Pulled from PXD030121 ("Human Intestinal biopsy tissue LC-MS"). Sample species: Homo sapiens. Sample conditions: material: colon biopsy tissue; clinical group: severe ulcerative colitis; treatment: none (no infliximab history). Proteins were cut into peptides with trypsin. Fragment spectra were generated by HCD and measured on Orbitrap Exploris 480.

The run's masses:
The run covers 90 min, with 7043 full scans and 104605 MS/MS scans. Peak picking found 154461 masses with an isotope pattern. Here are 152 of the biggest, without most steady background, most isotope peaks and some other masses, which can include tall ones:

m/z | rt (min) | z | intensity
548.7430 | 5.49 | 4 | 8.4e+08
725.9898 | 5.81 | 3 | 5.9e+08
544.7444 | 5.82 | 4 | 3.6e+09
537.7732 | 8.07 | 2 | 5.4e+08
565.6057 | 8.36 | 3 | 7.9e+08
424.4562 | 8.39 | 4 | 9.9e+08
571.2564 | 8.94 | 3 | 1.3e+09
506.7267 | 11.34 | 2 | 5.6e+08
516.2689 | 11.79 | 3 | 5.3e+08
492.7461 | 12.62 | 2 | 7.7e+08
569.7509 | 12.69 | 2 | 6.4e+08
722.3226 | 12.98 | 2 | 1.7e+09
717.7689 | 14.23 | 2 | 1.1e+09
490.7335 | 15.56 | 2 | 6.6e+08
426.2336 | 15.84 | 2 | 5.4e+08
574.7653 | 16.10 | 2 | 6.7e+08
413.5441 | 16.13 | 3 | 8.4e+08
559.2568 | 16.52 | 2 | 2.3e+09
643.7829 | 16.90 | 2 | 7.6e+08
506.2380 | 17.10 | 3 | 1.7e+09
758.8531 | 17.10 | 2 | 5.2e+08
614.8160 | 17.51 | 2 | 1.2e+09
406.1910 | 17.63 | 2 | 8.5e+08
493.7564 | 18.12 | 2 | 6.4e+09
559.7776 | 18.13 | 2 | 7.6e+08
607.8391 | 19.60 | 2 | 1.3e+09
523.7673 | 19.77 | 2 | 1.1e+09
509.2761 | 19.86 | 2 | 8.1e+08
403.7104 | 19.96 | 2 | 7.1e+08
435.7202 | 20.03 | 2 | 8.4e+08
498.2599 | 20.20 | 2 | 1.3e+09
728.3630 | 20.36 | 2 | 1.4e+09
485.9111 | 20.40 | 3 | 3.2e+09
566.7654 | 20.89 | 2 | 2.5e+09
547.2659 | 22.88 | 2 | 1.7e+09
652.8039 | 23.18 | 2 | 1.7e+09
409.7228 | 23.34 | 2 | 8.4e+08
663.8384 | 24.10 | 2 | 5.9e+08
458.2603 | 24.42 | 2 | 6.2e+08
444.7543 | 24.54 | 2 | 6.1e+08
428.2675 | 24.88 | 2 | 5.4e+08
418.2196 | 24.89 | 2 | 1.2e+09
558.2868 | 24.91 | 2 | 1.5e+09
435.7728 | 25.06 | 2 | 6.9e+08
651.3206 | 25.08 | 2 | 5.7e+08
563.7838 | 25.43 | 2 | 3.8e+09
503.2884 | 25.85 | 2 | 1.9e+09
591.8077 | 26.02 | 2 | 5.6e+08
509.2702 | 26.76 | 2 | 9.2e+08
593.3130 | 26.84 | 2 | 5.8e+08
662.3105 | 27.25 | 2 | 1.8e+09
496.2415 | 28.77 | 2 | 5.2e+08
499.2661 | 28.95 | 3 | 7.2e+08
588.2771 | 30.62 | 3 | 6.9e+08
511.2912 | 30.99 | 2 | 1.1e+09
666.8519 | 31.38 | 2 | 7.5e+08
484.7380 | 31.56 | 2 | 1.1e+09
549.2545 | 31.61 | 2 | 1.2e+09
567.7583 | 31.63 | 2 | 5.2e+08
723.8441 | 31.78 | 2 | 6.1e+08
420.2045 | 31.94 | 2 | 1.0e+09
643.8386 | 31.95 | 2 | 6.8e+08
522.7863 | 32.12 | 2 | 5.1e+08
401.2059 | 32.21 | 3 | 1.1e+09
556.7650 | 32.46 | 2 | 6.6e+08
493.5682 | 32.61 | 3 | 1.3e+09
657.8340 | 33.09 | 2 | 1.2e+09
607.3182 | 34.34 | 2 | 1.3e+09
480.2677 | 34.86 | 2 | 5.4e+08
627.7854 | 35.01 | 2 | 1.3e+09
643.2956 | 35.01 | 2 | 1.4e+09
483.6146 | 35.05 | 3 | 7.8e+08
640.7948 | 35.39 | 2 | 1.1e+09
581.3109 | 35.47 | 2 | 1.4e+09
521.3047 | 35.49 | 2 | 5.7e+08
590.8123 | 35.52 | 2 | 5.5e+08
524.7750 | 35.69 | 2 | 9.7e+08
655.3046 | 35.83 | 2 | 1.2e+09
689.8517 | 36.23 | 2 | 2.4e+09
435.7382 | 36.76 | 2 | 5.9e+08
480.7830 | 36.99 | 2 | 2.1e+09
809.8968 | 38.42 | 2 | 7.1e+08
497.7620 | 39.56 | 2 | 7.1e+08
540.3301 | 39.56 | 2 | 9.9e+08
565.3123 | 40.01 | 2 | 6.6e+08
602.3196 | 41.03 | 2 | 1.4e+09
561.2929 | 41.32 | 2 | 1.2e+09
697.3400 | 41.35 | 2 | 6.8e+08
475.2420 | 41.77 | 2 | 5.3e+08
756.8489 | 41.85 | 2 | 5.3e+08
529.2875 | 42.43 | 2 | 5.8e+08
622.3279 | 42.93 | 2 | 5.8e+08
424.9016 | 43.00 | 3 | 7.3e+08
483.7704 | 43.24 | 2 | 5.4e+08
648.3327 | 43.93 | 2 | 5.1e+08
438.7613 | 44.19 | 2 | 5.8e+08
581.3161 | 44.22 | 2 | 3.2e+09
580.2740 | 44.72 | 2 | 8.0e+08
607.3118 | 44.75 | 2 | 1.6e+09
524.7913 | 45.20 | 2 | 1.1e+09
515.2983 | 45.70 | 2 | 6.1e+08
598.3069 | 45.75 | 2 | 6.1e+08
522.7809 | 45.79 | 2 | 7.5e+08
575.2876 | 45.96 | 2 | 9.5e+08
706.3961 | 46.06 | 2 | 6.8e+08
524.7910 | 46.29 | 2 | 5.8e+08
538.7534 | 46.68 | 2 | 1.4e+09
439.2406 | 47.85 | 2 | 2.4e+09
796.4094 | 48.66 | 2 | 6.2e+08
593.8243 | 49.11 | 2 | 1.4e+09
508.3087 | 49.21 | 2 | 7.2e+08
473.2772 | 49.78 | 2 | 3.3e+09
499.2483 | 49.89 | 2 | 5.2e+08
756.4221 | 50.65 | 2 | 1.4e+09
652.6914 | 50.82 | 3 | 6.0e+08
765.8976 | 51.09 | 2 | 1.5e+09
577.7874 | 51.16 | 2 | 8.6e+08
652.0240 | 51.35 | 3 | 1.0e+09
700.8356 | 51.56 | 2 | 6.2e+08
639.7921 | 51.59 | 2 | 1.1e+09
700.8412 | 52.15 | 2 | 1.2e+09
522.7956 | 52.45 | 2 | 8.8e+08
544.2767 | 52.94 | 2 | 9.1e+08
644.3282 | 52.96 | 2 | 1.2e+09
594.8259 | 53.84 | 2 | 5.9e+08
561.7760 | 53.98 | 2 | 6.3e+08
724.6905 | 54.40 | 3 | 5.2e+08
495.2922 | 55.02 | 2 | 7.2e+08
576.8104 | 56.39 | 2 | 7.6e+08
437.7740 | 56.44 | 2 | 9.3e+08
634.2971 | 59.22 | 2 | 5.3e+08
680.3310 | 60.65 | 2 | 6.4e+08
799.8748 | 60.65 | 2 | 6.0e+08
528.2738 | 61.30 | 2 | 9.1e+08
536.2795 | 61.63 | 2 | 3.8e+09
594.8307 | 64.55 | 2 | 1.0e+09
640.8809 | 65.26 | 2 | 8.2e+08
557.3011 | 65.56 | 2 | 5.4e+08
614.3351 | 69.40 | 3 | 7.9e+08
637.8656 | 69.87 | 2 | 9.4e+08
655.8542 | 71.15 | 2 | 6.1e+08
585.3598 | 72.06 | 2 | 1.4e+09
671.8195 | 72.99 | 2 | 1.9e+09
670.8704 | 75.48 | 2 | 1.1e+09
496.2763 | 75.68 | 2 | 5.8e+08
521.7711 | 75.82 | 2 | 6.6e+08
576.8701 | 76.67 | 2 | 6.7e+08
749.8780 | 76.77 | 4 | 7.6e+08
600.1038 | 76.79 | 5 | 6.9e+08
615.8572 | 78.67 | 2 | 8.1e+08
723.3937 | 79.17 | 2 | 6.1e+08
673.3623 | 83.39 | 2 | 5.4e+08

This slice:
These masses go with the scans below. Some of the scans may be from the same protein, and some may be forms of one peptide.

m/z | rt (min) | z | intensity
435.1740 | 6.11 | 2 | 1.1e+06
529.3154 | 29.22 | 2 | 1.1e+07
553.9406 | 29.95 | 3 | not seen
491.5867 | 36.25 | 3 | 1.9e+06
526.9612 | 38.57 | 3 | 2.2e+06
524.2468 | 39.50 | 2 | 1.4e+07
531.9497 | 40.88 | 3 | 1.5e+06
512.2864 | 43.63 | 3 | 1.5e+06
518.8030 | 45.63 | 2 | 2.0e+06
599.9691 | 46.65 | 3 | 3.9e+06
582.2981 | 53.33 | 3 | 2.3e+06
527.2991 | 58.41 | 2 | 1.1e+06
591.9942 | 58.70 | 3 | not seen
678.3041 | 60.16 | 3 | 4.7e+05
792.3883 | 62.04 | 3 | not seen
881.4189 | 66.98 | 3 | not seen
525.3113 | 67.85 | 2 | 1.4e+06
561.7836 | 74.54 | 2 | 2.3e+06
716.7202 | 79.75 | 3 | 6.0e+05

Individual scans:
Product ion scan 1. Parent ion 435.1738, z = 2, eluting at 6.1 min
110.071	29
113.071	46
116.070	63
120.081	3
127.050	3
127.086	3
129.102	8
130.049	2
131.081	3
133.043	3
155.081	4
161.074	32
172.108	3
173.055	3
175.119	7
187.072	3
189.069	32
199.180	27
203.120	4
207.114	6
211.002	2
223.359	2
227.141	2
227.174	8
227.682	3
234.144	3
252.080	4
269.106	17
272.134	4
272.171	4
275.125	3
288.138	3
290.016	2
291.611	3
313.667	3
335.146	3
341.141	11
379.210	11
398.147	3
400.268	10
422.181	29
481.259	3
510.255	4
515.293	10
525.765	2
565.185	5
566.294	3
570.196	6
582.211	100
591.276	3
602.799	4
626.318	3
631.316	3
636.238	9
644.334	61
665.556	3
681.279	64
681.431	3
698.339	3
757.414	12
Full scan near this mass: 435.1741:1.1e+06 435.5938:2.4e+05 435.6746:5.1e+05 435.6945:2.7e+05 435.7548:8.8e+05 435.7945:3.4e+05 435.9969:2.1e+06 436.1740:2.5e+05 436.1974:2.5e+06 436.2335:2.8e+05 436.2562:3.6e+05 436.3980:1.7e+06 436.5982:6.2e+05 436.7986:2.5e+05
Peaks accounted for:
133.043: immonium C(cam)
161.074: a2
175.119: y1
189.069: b2
288.138: b3
291.611: y4(2+)
335.146: y2
341.141: y5(2+)
398.147: y6-NH3(2+)
422.181: y3
565.185: y4-NH3
582.211: y4
681.279: y5
Top candidate: GMVC[Carbamidomethyl]SC[Carbamidomethyl]R, secure
Protein: Defensin alpha 4 (DEFA4, P12838)

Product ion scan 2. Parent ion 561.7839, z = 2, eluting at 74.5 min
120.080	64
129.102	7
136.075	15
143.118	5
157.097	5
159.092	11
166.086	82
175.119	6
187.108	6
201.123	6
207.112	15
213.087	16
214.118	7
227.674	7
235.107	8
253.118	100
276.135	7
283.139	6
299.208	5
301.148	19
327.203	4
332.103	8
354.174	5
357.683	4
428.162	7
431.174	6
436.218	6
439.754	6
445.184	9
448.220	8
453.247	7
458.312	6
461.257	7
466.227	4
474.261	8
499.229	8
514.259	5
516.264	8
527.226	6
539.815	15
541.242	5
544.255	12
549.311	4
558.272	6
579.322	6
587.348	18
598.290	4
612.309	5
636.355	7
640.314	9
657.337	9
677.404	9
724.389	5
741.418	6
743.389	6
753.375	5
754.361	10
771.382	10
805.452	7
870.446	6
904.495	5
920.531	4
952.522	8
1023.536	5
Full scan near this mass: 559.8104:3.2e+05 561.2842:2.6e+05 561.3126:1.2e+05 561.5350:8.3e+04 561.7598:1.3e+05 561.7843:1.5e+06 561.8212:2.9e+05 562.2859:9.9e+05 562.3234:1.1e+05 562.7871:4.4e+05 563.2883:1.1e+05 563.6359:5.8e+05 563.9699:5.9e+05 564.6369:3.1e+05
Peaks accounted for:
120.080: immonium F
129.102: a2
157.097: b2
166.086: y1
187.108: int VS
214.118: int GGV
235.107: y2-H2O
253.118: y2
301.148: int GGVS
327.203: int IGGV
332.103: int GNC[Carbamidomethyl]
431.174: b4
445.184: int GNC[Carbamidomethyl]L
448.220: y5-H2O
466.227: y5
527.226: b5-NH3
544.255: b5
579.322: y6
640.314: b6-NH3
657.337: b6
743.389: a8
753.375: b8-H2O
754.361: b8-NH3
771.382: b8
870.446: b9
Top candidate: VGNC[Carbamidomethyl]LIGGVSF, secure
Protein: Defensin alpha 4 (DEFA4, P12838)

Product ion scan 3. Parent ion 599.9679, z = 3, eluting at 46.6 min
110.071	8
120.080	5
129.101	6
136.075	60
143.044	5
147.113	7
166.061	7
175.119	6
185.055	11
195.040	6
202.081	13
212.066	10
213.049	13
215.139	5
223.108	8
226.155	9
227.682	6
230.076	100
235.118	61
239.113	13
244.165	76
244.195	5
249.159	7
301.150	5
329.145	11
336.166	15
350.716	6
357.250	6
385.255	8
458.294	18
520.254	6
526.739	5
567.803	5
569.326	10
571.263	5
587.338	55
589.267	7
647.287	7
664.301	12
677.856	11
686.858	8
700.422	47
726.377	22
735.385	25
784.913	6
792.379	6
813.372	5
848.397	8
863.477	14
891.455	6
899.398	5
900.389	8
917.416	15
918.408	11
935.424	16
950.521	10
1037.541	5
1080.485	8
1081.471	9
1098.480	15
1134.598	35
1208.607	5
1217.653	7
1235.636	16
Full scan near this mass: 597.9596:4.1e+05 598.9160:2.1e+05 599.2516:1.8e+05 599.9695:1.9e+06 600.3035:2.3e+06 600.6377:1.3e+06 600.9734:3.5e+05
Peaks accounted for:
110.071: immonium H
129.101: y1-H2O
136.075: immonium Y
147.113: y1
202.081: a2
212.066: b2-H2O
213.049: b2-NH3
215.139: int TL
226.155: y2-H2O
230.076: b2
235.118: int PH
239.113: int HT
244.165: y2
301.150: a3
329.145: b3
336.166: int PHT
350.716: y6(2+)
357.250: y3
458.294: y4
567.803: y10(2+)
569.326: y5-H2O
587.338: y5
664.301: b6
677.856: y12-H2O(2+)
686.858: y12(2+)
700.422: y6
726.377: y13-H2O(2+)
735.385: y13(2+)
784.913: y14(2+)
848.397: b8
863.477: y7
917.416: b9-H2O
935.424: b9
950.521: y8
1037.541: y9
1080.485: b10-H2O
1081.471: b10-NH3
1098.480: b10
1134.598: y10
1217.653: y11-H2O
1235.636: y11
Top candidate: DNVPHTPSSYIETLPK, secure
Protein: Nucleosome assembly protein 1-like 4 (NAP1L4, Q99733)

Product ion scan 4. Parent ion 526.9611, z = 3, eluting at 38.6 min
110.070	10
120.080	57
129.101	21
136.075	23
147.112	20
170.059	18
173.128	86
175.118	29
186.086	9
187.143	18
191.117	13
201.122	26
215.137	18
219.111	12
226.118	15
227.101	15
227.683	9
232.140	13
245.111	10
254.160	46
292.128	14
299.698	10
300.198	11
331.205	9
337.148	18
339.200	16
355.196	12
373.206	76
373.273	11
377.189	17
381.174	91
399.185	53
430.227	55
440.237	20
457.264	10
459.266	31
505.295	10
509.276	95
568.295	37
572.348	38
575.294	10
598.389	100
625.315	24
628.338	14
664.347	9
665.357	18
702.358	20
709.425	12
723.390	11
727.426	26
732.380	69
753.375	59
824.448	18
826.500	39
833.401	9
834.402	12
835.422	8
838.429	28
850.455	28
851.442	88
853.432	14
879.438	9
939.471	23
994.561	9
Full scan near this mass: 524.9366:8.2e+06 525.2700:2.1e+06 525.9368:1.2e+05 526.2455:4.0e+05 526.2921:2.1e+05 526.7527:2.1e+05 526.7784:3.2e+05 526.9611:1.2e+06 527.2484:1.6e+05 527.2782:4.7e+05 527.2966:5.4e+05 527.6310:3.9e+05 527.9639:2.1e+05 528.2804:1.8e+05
Peaks accounted for:
129.101: y1-H2O
147.112: y1
187.143: y3(2+)
254.160: b2
299.698: y5(2+)
339.200: int PQL
373.273: y3
377.189: b6(2+)
440.237: b3
568.295: b4
598.389: y5
625.315: b5
709.425: y6-H2O
727.426: y6
753.375: b6
826.500: y7
835.422: b7-NH3
994.561: y9-NH3
Top candidate: RPWQGQVEPQLLK, secure
Protein: Galactose-1-phosphate uridylyltransferase (GALT, P07902)

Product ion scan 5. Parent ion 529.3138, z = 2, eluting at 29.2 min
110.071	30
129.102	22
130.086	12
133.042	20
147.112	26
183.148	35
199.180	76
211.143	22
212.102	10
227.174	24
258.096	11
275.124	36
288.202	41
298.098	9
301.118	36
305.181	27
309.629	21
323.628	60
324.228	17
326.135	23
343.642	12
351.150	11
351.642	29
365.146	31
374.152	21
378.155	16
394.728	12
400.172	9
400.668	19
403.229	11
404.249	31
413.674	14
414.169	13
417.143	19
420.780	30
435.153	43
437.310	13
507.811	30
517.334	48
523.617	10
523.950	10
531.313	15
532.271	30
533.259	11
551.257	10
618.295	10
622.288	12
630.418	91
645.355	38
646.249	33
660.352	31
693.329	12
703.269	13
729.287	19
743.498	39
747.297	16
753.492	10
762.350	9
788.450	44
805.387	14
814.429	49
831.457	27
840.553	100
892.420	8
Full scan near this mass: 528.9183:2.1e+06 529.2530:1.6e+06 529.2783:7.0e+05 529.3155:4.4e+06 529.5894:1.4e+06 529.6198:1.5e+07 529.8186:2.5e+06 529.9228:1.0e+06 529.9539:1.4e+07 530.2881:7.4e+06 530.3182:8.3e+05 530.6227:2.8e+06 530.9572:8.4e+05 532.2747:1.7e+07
Peaks accounted for:
129.102: y1-H2O
130.086: y1-NH3
147.112: y1
199.180: a2
227.174: b2
531.313: y5
660.352: y6
814.429: y7-NH3
831.457: y7
Top candidate: LIK[Carbamyl]EGDIVK, outside chance / ILK[Carbamyl]EGDLVK, outside chance
Mass alone cannot separate the I and L versions.
Protein: ATP synthase F(1) complex subunit alpha, mitochondrial (ATP5F1A, P25705) (or a close relative), if the peptide is right

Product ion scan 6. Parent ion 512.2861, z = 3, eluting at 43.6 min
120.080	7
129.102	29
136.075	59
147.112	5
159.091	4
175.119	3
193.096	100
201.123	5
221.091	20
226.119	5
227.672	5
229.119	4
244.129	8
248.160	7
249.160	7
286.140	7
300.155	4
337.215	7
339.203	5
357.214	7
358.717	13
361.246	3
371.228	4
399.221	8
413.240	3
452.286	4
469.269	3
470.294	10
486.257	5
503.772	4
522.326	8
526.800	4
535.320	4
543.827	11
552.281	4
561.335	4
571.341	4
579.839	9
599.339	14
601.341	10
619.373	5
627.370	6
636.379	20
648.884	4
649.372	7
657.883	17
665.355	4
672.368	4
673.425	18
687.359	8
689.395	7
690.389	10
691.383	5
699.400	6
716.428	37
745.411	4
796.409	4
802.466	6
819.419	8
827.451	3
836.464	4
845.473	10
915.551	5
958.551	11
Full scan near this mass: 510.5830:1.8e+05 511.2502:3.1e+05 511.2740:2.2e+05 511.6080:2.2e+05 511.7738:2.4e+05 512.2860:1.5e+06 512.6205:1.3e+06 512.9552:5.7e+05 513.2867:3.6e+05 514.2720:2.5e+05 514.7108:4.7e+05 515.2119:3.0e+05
Peaks accounted for:
129.102: y1-H2O
136.075: immonium Y
147.112: y1
193.096: a2
201.123: int LD-CO
221.091: b2
229.119: int LD
244.129: int DK
248.160: y2
357.214: int LDK
358.717: y6(2+)
361.246: y3
371.228: int KLE
470.294: int LDKL
486.257: int DKLE
535.320: y9-NH3(2+)
543.827: y9(2+)
601.341: y10(2+)
619.373: y5
648.884: y11-H2O(2+)
649.372: y11-NH3(2+)
657.883: y11(2+)
672.368: b6-H2O
699.400: y6-NH3
716.428: y6
819.419: b7
827.451: y7-H2O
845.473: y7
958.551: y8
Top candidate: GYLDKLEPSK[Carbamyl]ITK, probable
Protein: ATP synthase F(1) complex subunit alpha, mitochondrial (ATP5F1A, P25705)

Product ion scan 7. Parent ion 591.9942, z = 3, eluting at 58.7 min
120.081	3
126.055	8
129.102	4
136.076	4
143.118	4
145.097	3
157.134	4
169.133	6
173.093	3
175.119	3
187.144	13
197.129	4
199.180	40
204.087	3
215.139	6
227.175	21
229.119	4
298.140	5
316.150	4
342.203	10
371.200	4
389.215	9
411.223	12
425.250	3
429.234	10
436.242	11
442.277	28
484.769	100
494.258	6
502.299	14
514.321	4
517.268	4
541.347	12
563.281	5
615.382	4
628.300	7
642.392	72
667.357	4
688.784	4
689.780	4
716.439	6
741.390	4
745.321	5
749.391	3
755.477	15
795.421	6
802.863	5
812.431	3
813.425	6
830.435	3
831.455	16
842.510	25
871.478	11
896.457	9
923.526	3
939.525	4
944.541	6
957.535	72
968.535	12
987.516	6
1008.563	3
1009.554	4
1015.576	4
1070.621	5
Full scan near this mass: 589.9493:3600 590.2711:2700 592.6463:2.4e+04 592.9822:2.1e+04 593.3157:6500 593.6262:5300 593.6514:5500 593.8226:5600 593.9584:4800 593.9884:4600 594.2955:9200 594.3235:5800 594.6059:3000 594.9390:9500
Peaks accounted for:
129.102: y1-H2O
371.200: b7-H2O(2+)
389.215: y3
502.299: y4
615.382: y5
628.300: b6-H2O
716.439: y6
741.390: b7-H2O
812.431: b8-H2O
830.435: b8
831.455: y7
944.541: y8
1015.576: y9
Top candidate: QTGK[Carbamyl]TSIAIDTIINQK, outside chance / [Carbamyl]-QTGKTSIAIDTIINQK, outside chance
Positional isomers that this scan does not fully resolve.
Protein: ATP synthase F(1) complex subunit alpha, mitochondrial (ATP5F1A, P25705), if the peptide is right

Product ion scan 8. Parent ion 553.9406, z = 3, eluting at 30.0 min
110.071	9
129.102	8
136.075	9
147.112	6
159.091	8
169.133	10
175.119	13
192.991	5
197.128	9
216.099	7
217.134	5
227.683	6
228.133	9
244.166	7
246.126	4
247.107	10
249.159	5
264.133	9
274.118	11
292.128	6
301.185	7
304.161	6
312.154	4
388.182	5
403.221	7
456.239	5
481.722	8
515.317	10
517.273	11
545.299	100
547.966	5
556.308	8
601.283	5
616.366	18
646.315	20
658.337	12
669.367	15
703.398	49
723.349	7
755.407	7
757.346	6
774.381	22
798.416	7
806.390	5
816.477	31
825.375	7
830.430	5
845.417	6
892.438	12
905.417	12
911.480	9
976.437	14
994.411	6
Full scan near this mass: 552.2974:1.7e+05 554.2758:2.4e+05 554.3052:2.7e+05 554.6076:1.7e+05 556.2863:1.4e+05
Peaks accounted for:
175.119: y1
228.133: b2
304.161: y2
517.273: y4
556.308: b5
646.315: y5
755.407: b7
757.346: y6-NH3
774.381: y6
905.417: y7
976.437: y8
Top candidate: VQSQLQAMQENVER, secure
Protein: Laminin subunit alpha-5 (LAMA5, O15230)

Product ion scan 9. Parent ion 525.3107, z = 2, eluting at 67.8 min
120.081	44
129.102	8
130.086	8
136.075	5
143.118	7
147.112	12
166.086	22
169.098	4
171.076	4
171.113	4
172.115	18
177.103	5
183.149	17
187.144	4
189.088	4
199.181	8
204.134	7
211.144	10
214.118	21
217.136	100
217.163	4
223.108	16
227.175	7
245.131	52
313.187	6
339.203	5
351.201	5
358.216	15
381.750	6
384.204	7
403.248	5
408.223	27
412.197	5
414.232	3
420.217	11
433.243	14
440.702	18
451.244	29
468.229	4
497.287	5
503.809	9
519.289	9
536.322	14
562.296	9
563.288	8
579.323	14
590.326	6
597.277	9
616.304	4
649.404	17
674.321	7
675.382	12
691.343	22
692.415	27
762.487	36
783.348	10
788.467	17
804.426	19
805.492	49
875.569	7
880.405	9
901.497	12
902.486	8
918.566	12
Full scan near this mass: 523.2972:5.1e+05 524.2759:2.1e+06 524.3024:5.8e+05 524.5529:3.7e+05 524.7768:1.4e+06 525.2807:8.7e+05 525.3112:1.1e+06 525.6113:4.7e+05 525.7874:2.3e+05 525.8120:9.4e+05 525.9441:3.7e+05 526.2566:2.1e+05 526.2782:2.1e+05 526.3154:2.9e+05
Peaks accounted for:
120.081: immonium F
129.102: y1-H2O
130.086: y1-NH3
147.112: y1
199.181: int LL-CO
204.134: y2
217.136: a2
227.175: int LL
245.131: b2
313.187: b5-NH3(2+)
351.201: y3
358.216: b3
403.248: y7(2+)
408.223: y4
562.296: y5-NH3
579.323: y5
675.382: y6-NH3
692.415: y6
788.467: y7-NH3
805.492: y7
918.566: y8
Top candidate: MLLLK[Carbamyl]GFGK, probable
Protein: Pyridoxine-5'-phosphate oxidase (PNPO, Q9NVS9)

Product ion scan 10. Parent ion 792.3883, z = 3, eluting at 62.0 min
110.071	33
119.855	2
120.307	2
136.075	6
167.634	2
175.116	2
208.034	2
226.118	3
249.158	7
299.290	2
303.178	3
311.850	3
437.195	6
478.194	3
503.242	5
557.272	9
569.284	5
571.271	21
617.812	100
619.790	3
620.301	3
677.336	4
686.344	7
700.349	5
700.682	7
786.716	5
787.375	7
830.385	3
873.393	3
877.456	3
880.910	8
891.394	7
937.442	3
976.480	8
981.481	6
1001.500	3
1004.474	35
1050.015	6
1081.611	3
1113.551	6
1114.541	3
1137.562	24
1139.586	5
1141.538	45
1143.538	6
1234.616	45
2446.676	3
Peaks accounted for:
110.071: immonium H
136.075: immonium Y
175.116: y1
303.178: y3
437.195: b9-H2O(2+)
569.284: y10(2+)
571.271: b11(2+)
617.812: y11(2+)
619.790: b12(2+)
677.336: y12-H2O(2+)
686.344: y12(2+)
786.716: precursor-NH3(3+)
873.393: b9-H2O
877.456: y8
891.394: b9
976.480: a10
1004.474: b10
1137.562: y10
1141.538: b11
1234.616: y11
Top candidate: REEAGGGFSLHPPYFNLAEGAR, probable
Protein: Laminin subunit alpha-5 (LAMA5, O15230)

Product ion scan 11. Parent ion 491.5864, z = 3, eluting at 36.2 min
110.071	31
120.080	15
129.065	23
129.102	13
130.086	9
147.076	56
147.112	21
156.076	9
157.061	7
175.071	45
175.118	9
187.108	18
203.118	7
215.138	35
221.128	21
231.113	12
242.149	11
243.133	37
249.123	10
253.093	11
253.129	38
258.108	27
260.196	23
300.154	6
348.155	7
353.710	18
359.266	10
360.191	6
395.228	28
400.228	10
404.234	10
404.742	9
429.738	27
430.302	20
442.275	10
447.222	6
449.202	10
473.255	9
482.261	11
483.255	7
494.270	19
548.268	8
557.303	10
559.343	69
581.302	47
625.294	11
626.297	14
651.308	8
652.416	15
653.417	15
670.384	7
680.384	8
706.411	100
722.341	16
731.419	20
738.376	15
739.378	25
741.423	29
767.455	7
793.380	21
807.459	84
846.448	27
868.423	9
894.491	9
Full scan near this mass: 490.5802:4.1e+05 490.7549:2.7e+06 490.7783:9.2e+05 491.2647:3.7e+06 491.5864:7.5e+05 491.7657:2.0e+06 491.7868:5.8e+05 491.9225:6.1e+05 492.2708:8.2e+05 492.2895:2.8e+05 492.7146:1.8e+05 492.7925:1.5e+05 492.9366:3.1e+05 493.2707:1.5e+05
Peaks accounted for:
110.071: immonium H
175.118: y1
494.270: y4
581.302: y5
651.308: b6
722.341: b7
793.380: b8
Top candidate: LDHDVAAAVSGVYR, probable
Protein: Biogenesis of lysosome-related organelles complex 1 subunit 3 (BLOC1S3, Q6QNY0)
Likely co-fragmented peptide: SSTFEAVLK/2 at m/z 491.26, with y1 147.112, b2 175.071, y2 260.196, y3 359.266, y4 430.302, y5 559.343, y6 706.411, y7 807.459, y8 894.491

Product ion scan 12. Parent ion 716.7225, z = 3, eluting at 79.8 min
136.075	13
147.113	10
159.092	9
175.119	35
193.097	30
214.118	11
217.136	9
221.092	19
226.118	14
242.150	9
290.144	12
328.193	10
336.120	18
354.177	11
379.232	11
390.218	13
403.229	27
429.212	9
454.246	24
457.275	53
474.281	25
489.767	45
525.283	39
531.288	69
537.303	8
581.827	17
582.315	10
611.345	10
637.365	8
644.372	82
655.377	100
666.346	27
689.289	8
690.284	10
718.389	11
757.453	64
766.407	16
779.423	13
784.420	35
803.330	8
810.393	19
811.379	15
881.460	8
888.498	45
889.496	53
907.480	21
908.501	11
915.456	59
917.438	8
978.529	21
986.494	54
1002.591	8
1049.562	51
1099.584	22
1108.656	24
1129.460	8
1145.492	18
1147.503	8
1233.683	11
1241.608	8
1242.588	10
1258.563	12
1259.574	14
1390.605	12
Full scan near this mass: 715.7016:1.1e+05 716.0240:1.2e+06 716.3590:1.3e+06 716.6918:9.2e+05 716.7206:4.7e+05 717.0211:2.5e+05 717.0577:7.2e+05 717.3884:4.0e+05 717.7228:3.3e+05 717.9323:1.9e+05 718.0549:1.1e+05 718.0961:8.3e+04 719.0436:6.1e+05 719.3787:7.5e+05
Peaks accounted for:
147.113: y1
214.118: int GGV
328.193: y7(2+)
379.232: b4
457.275: y5
537.303: b6
637.365: y7-H2O
655.377: y7
666.346: b7
766.407: y8-H2O
779.423: b8
784.420: y8
907.480: b9
915.456: y9
978.529: b10
986.494: y10
1049.562: b11
1099.584: y11
1233.683: b13
Top candidate: PAPLSAELQAALAMEPTPGGVK, probable
Protein: Diphosphomevalonate decarboxylase (MVD, P53602)

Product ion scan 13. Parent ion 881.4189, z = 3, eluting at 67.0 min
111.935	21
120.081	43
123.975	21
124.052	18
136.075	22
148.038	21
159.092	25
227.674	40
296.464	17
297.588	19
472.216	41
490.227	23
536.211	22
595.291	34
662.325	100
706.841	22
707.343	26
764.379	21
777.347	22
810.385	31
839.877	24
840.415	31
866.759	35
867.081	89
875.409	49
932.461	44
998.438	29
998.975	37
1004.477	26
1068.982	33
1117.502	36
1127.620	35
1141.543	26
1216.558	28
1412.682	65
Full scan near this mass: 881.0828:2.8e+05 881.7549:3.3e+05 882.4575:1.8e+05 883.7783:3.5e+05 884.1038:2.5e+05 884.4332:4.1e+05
Peaks accounted for:
120.081: immonium F
136.075: immonium Y
159.092: immonium W
536.211: b4
595.291: y5
706.841: y12(2+)
707.343: y12(2+) M+1
810.385: y7
840.415: y15(2+)
875.409: precursor-H2O(3+)
932.461: y17(2+)
1004.477: y19(2+)
1117.502: y9
1141.543: b21(2+)
1216.558: y10
1412.682: y12
Top candidate: WGEYVGSPSAPVPVVC[Carbamidomethyl]FSQPHGER, probable
Protein: Lysosomal-trafficking regulator (LYST, Q99698)

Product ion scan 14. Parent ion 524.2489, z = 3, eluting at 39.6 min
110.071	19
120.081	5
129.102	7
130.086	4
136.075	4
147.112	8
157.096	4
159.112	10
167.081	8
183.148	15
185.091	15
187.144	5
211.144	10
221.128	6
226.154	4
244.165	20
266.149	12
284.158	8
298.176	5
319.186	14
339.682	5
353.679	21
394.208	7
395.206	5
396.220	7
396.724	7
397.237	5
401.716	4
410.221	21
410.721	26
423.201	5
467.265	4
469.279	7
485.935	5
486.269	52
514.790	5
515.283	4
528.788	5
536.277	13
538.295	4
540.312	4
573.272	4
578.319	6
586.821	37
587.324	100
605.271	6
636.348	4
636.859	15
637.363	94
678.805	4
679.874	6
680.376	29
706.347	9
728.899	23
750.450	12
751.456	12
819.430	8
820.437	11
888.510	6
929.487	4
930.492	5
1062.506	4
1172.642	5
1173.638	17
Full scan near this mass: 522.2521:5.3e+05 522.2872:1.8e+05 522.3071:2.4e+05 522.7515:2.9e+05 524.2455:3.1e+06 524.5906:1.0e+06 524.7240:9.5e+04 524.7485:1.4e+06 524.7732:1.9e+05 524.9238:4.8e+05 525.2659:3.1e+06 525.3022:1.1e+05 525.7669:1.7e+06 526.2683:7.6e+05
Peaks accounted for:
110.071: immonium H
120.081: immonium F
129.102: y1-H2O
130.086: y1-NH3
136.075: immonium Y
147.112: y1
187.144: y3(2+)
573.272: y9-CH4SO(2+)
605.271: y9(2+)
678.805: y10(2+)
1062.506: y8
Top candidate: ITFM[Oxidation]C[Carbamidomethyl]NDHYILK, probable
Protein: C4b-binding protein beta chain (C4BPB, P20851)

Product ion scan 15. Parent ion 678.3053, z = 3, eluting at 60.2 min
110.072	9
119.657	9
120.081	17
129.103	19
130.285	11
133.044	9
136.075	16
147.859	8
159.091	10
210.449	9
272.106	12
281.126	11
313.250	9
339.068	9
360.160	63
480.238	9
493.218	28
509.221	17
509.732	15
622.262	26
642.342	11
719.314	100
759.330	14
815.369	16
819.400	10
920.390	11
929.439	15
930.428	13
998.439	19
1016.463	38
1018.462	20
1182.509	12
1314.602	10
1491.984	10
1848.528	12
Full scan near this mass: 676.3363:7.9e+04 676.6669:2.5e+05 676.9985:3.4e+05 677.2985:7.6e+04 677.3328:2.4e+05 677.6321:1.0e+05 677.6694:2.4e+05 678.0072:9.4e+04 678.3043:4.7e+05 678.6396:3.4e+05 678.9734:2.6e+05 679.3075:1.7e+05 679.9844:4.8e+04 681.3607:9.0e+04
Peaks accounted for:
120.081: immonium F
133.044: immonium C(cam)
159.091: immonium W
272.106: b2
360.160: y6(2+)
493.218: y4
509.221: y9(2+)
622.262: y5
719.314: y6
759.330: b6
920.390: y8
929.439: b8
1016.463: b9
1314.602: b12
Top candidate: C[Pyro-carbamidomethyl]KPGFWGLSPSNPEGC[Carbamidomethyl]TR, uncertain
Protein: Laminin subunit alpha-5 (LAMA5, O15230), if the peptide is right

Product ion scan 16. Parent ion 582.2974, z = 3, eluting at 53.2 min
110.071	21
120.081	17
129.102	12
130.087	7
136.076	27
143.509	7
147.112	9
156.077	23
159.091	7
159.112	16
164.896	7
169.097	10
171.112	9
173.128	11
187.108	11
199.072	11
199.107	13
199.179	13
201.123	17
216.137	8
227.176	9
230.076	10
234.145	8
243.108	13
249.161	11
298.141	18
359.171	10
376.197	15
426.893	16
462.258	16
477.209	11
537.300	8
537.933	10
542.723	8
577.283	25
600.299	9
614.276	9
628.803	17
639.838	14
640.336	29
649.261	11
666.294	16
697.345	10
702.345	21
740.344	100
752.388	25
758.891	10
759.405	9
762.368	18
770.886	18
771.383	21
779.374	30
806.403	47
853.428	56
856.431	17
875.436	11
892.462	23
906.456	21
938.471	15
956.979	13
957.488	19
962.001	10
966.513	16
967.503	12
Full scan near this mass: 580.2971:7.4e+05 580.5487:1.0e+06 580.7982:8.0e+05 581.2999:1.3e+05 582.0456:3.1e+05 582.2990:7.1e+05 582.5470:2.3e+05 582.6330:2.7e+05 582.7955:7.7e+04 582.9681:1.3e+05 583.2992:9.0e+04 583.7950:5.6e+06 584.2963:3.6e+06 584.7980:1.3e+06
Peaks accounted for:
110.071: immonium H
129.102: y1-H2O
130.087: y1-NH3
136.076: immonium Y
147.112: y1
216.137: y2-H2O
230.076: b2
234.145: y2
462.258: y4
577.283: y5
649.261: b6-NH3
666.294: b6
740.344: y6
779.374: b7
853.428: y7
875.436: b8-NH3
892.462: b8
966.513: y8
Top candidate: DNGK[Carbamyl]HALIIYDDLSK, probable
Protein: ATP synthase F(1) complex subunit alpha, mitochondrial (ATP5F1A, P25705)

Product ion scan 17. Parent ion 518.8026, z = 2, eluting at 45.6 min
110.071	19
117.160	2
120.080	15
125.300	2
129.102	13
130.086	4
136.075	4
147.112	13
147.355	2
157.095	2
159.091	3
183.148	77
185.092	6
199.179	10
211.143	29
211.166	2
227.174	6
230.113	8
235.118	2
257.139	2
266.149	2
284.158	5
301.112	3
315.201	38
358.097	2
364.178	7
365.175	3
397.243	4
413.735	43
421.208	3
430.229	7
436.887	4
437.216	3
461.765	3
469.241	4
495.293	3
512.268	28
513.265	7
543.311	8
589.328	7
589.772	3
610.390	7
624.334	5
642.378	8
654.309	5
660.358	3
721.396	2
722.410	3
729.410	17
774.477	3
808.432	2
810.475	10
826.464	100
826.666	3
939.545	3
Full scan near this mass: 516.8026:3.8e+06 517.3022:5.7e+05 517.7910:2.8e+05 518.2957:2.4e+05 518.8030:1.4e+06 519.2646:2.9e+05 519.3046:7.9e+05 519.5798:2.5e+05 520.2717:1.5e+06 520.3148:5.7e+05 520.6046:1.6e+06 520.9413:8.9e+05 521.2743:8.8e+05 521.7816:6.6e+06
Peaks accounted for:
129.102: y1-H2O
130.086: y1-NH3
147.112: y1
157.095: int PS-CO
183.148: a2
185.092: int PS
211.143: b2
266.149: int PSV-H2O
284.158: int PSV
315.201: y3
397.243: int LPSV
413.735: y8(2+)
430.229: y4
461.765: y9-NH3(2+)
512.268: int PSVLD
543.311: y5
642.378: y6
722.410: b7
729.410: y7
826.464: y8
939.545: y9
Top candidate: PLPSVLDPAK, secure
Protein: Sulfiredoxin-1 (SRXN1, Q9BYN0)

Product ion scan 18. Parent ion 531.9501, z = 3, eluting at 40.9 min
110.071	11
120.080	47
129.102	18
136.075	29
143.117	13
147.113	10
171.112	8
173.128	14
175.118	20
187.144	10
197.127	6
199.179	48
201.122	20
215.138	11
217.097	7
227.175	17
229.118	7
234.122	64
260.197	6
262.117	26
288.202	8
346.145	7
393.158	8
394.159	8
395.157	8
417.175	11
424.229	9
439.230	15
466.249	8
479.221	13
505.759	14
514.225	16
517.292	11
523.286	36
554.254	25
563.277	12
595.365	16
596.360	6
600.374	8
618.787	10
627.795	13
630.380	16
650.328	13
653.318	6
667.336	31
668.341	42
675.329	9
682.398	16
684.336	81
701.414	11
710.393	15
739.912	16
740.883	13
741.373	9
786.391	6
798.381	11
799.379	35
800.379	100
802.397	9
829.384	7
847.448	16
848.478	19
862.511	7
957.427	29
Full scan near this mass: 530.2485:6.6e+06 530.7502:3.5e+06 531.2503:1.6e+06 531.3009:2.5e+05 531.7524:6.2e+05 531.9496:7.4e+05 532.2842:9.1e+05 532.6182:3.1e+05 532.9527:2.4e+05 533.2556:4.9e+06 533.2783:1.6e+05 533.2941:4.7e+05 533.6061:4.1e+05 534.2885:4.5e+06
Peaks accounted for:
110.071: immonium H
136.075: immonium Y
175.118: y1
199.179: a2
227.175: b2
288.202: y2
424.229: y7(2+)
505.759: y8(2+)
563.277: y9(2+)
595.365: y5
618.787: y10-H2O(2+)
627.795: y10(2+)
675.329: y11-H2O(2+)
684.336: y11(2+)
710.393: y6
740.883: y12(2+)
847.448: y7
Top candidate: IILEDYHDHGLLR, secure
Protein: Triggering receptor expressed on myeloid cells 1 (TREM1, Q9NP99)

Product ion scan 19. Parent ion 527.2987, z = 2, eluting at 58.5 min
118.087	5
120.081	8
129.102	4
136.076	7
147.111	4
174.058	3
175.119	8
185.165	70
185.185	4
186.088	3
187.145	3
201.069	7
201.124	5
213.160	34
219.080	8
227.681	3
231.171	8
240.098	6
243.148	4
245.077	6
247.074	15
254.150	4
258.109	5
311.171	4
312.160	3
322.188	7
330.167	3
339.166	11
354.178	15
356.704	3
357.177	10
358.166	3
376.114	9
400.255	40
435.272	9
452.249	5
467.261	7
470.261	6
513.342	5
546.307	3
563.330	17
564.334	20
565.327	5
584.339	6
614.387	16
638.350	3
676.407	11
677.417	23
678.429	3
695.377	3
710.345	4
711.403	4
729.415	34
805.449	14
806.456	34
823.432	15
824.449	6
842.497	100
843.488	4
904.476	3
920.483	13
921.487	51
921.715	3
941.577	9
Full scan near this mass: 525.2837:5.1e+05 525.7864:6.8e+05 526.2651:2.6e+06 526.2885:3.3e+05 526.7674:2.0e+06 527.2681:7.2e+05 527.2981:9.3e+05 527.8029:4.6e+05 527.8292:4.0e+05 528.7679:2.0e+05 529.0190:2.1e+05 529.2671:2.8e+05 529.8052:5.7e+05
Peaks accounted for:
118.087: y1
213.160: y2-H2O
231.171: y2
240.098: b2-H2O
258.109: b2
339.166: b3-H2O
357.177: b3
452.249: b4-H2O
470.261: b4
584.339: y6
638.350: b6
695.377: b7
823.432: b8
Top candidate: EQVLPAGQIV, probable
Protein: Laminin subunit alpha-5 (LAMA5, O15230)

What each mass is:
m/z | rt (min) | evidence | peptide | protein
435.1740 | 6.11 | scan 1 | GMVC[Carbamidomethyl]SC[Carbamidomethyl]R | DEFA4
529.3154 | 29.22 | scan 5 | LIK[Carbamyl]EGDIVK (only a guess) | ATP5F1A (or a close relative), if the peptide is right
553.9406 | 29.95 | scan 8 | VQSQLQAMQENVER | LAMA5
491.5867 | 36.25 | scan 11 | LDHDVAAAVSGVYR | BLOC1S3
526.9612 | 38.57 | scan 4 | RPWQGQVEPQLLK | GALT
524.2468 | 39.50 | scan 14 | ITFM[Oxidation]C[Carbamidomethyl]NDHYILK | C4BPB
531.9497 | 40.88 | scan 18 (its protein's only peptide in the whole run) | IILEDYHDHGLLR | TREM1 (rests on one peptide)
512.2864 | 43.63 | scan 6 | GYLDKLEPSK[Carbamyl]ITK | ATP5F1A
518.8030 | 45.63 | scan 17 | PLPSVLDPAK | SRXN1
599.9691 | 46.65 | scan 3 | DNVPHTPSSYIETLPK | NAP1L4
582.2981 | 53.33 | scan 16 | DNGK[Carbamyl]HALIIYDDLSK | ATP5F1A
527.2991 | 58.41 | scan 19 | EQVLPAGQIV | LAMA5
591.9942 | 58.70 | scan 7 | QTGK[Carbamyl]TSIAIDTIINQK (only a guess) | ATP5F1A, if the peptide is right
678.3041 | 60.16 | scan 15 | C[Pyro-carbamidomethyl]KPGFWGLSPSNPEGC[Carbamidomethyl]TR (only a guess) | LAMA5, if the peptide is right
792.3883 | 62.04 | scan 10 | REEAGGGFSLHPPYFNLAEGAR | LAMA5
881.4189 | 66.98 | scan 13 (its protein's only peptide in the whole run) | WGEYVGSPSAPVPVVC[Carbamidomethyl]FSQPHGER | LYST (rests on one peptide)
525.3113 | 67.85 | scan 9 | MLLLK[Carbamyl]GFGK | PNPO
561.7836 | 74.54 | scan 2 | VGNC[Carbamidomethyl]LIGGVSF | DEFA4
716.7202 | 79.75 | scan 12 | PAPLSAELQAALAMEPTPGGVK | MVD

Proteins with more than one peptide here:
- Scans 1 and 2: 2 peptides of Defensin alpha 4 (DEFA4, P12838). These scans cover residues 62-68 and 79-89 of its 97 residues.
- Scans 6 and 16: 2 peptides of ATP synthase F(1) complex subunit alpha, mitochondrial (ATP5F1A, P25705). These scans cover residues 302-316 and 494-506 of its 553 residues. Scans 5 and 7 may belong here too.
- Scans 8, 10 and 19: 3 peptides of Laminin subunit alpha-5 (LAMA5, O15230). These scans cover residues 36-57, 483-492 and 2646-2659 of its 3695 residues. Scan 15 may belong here too.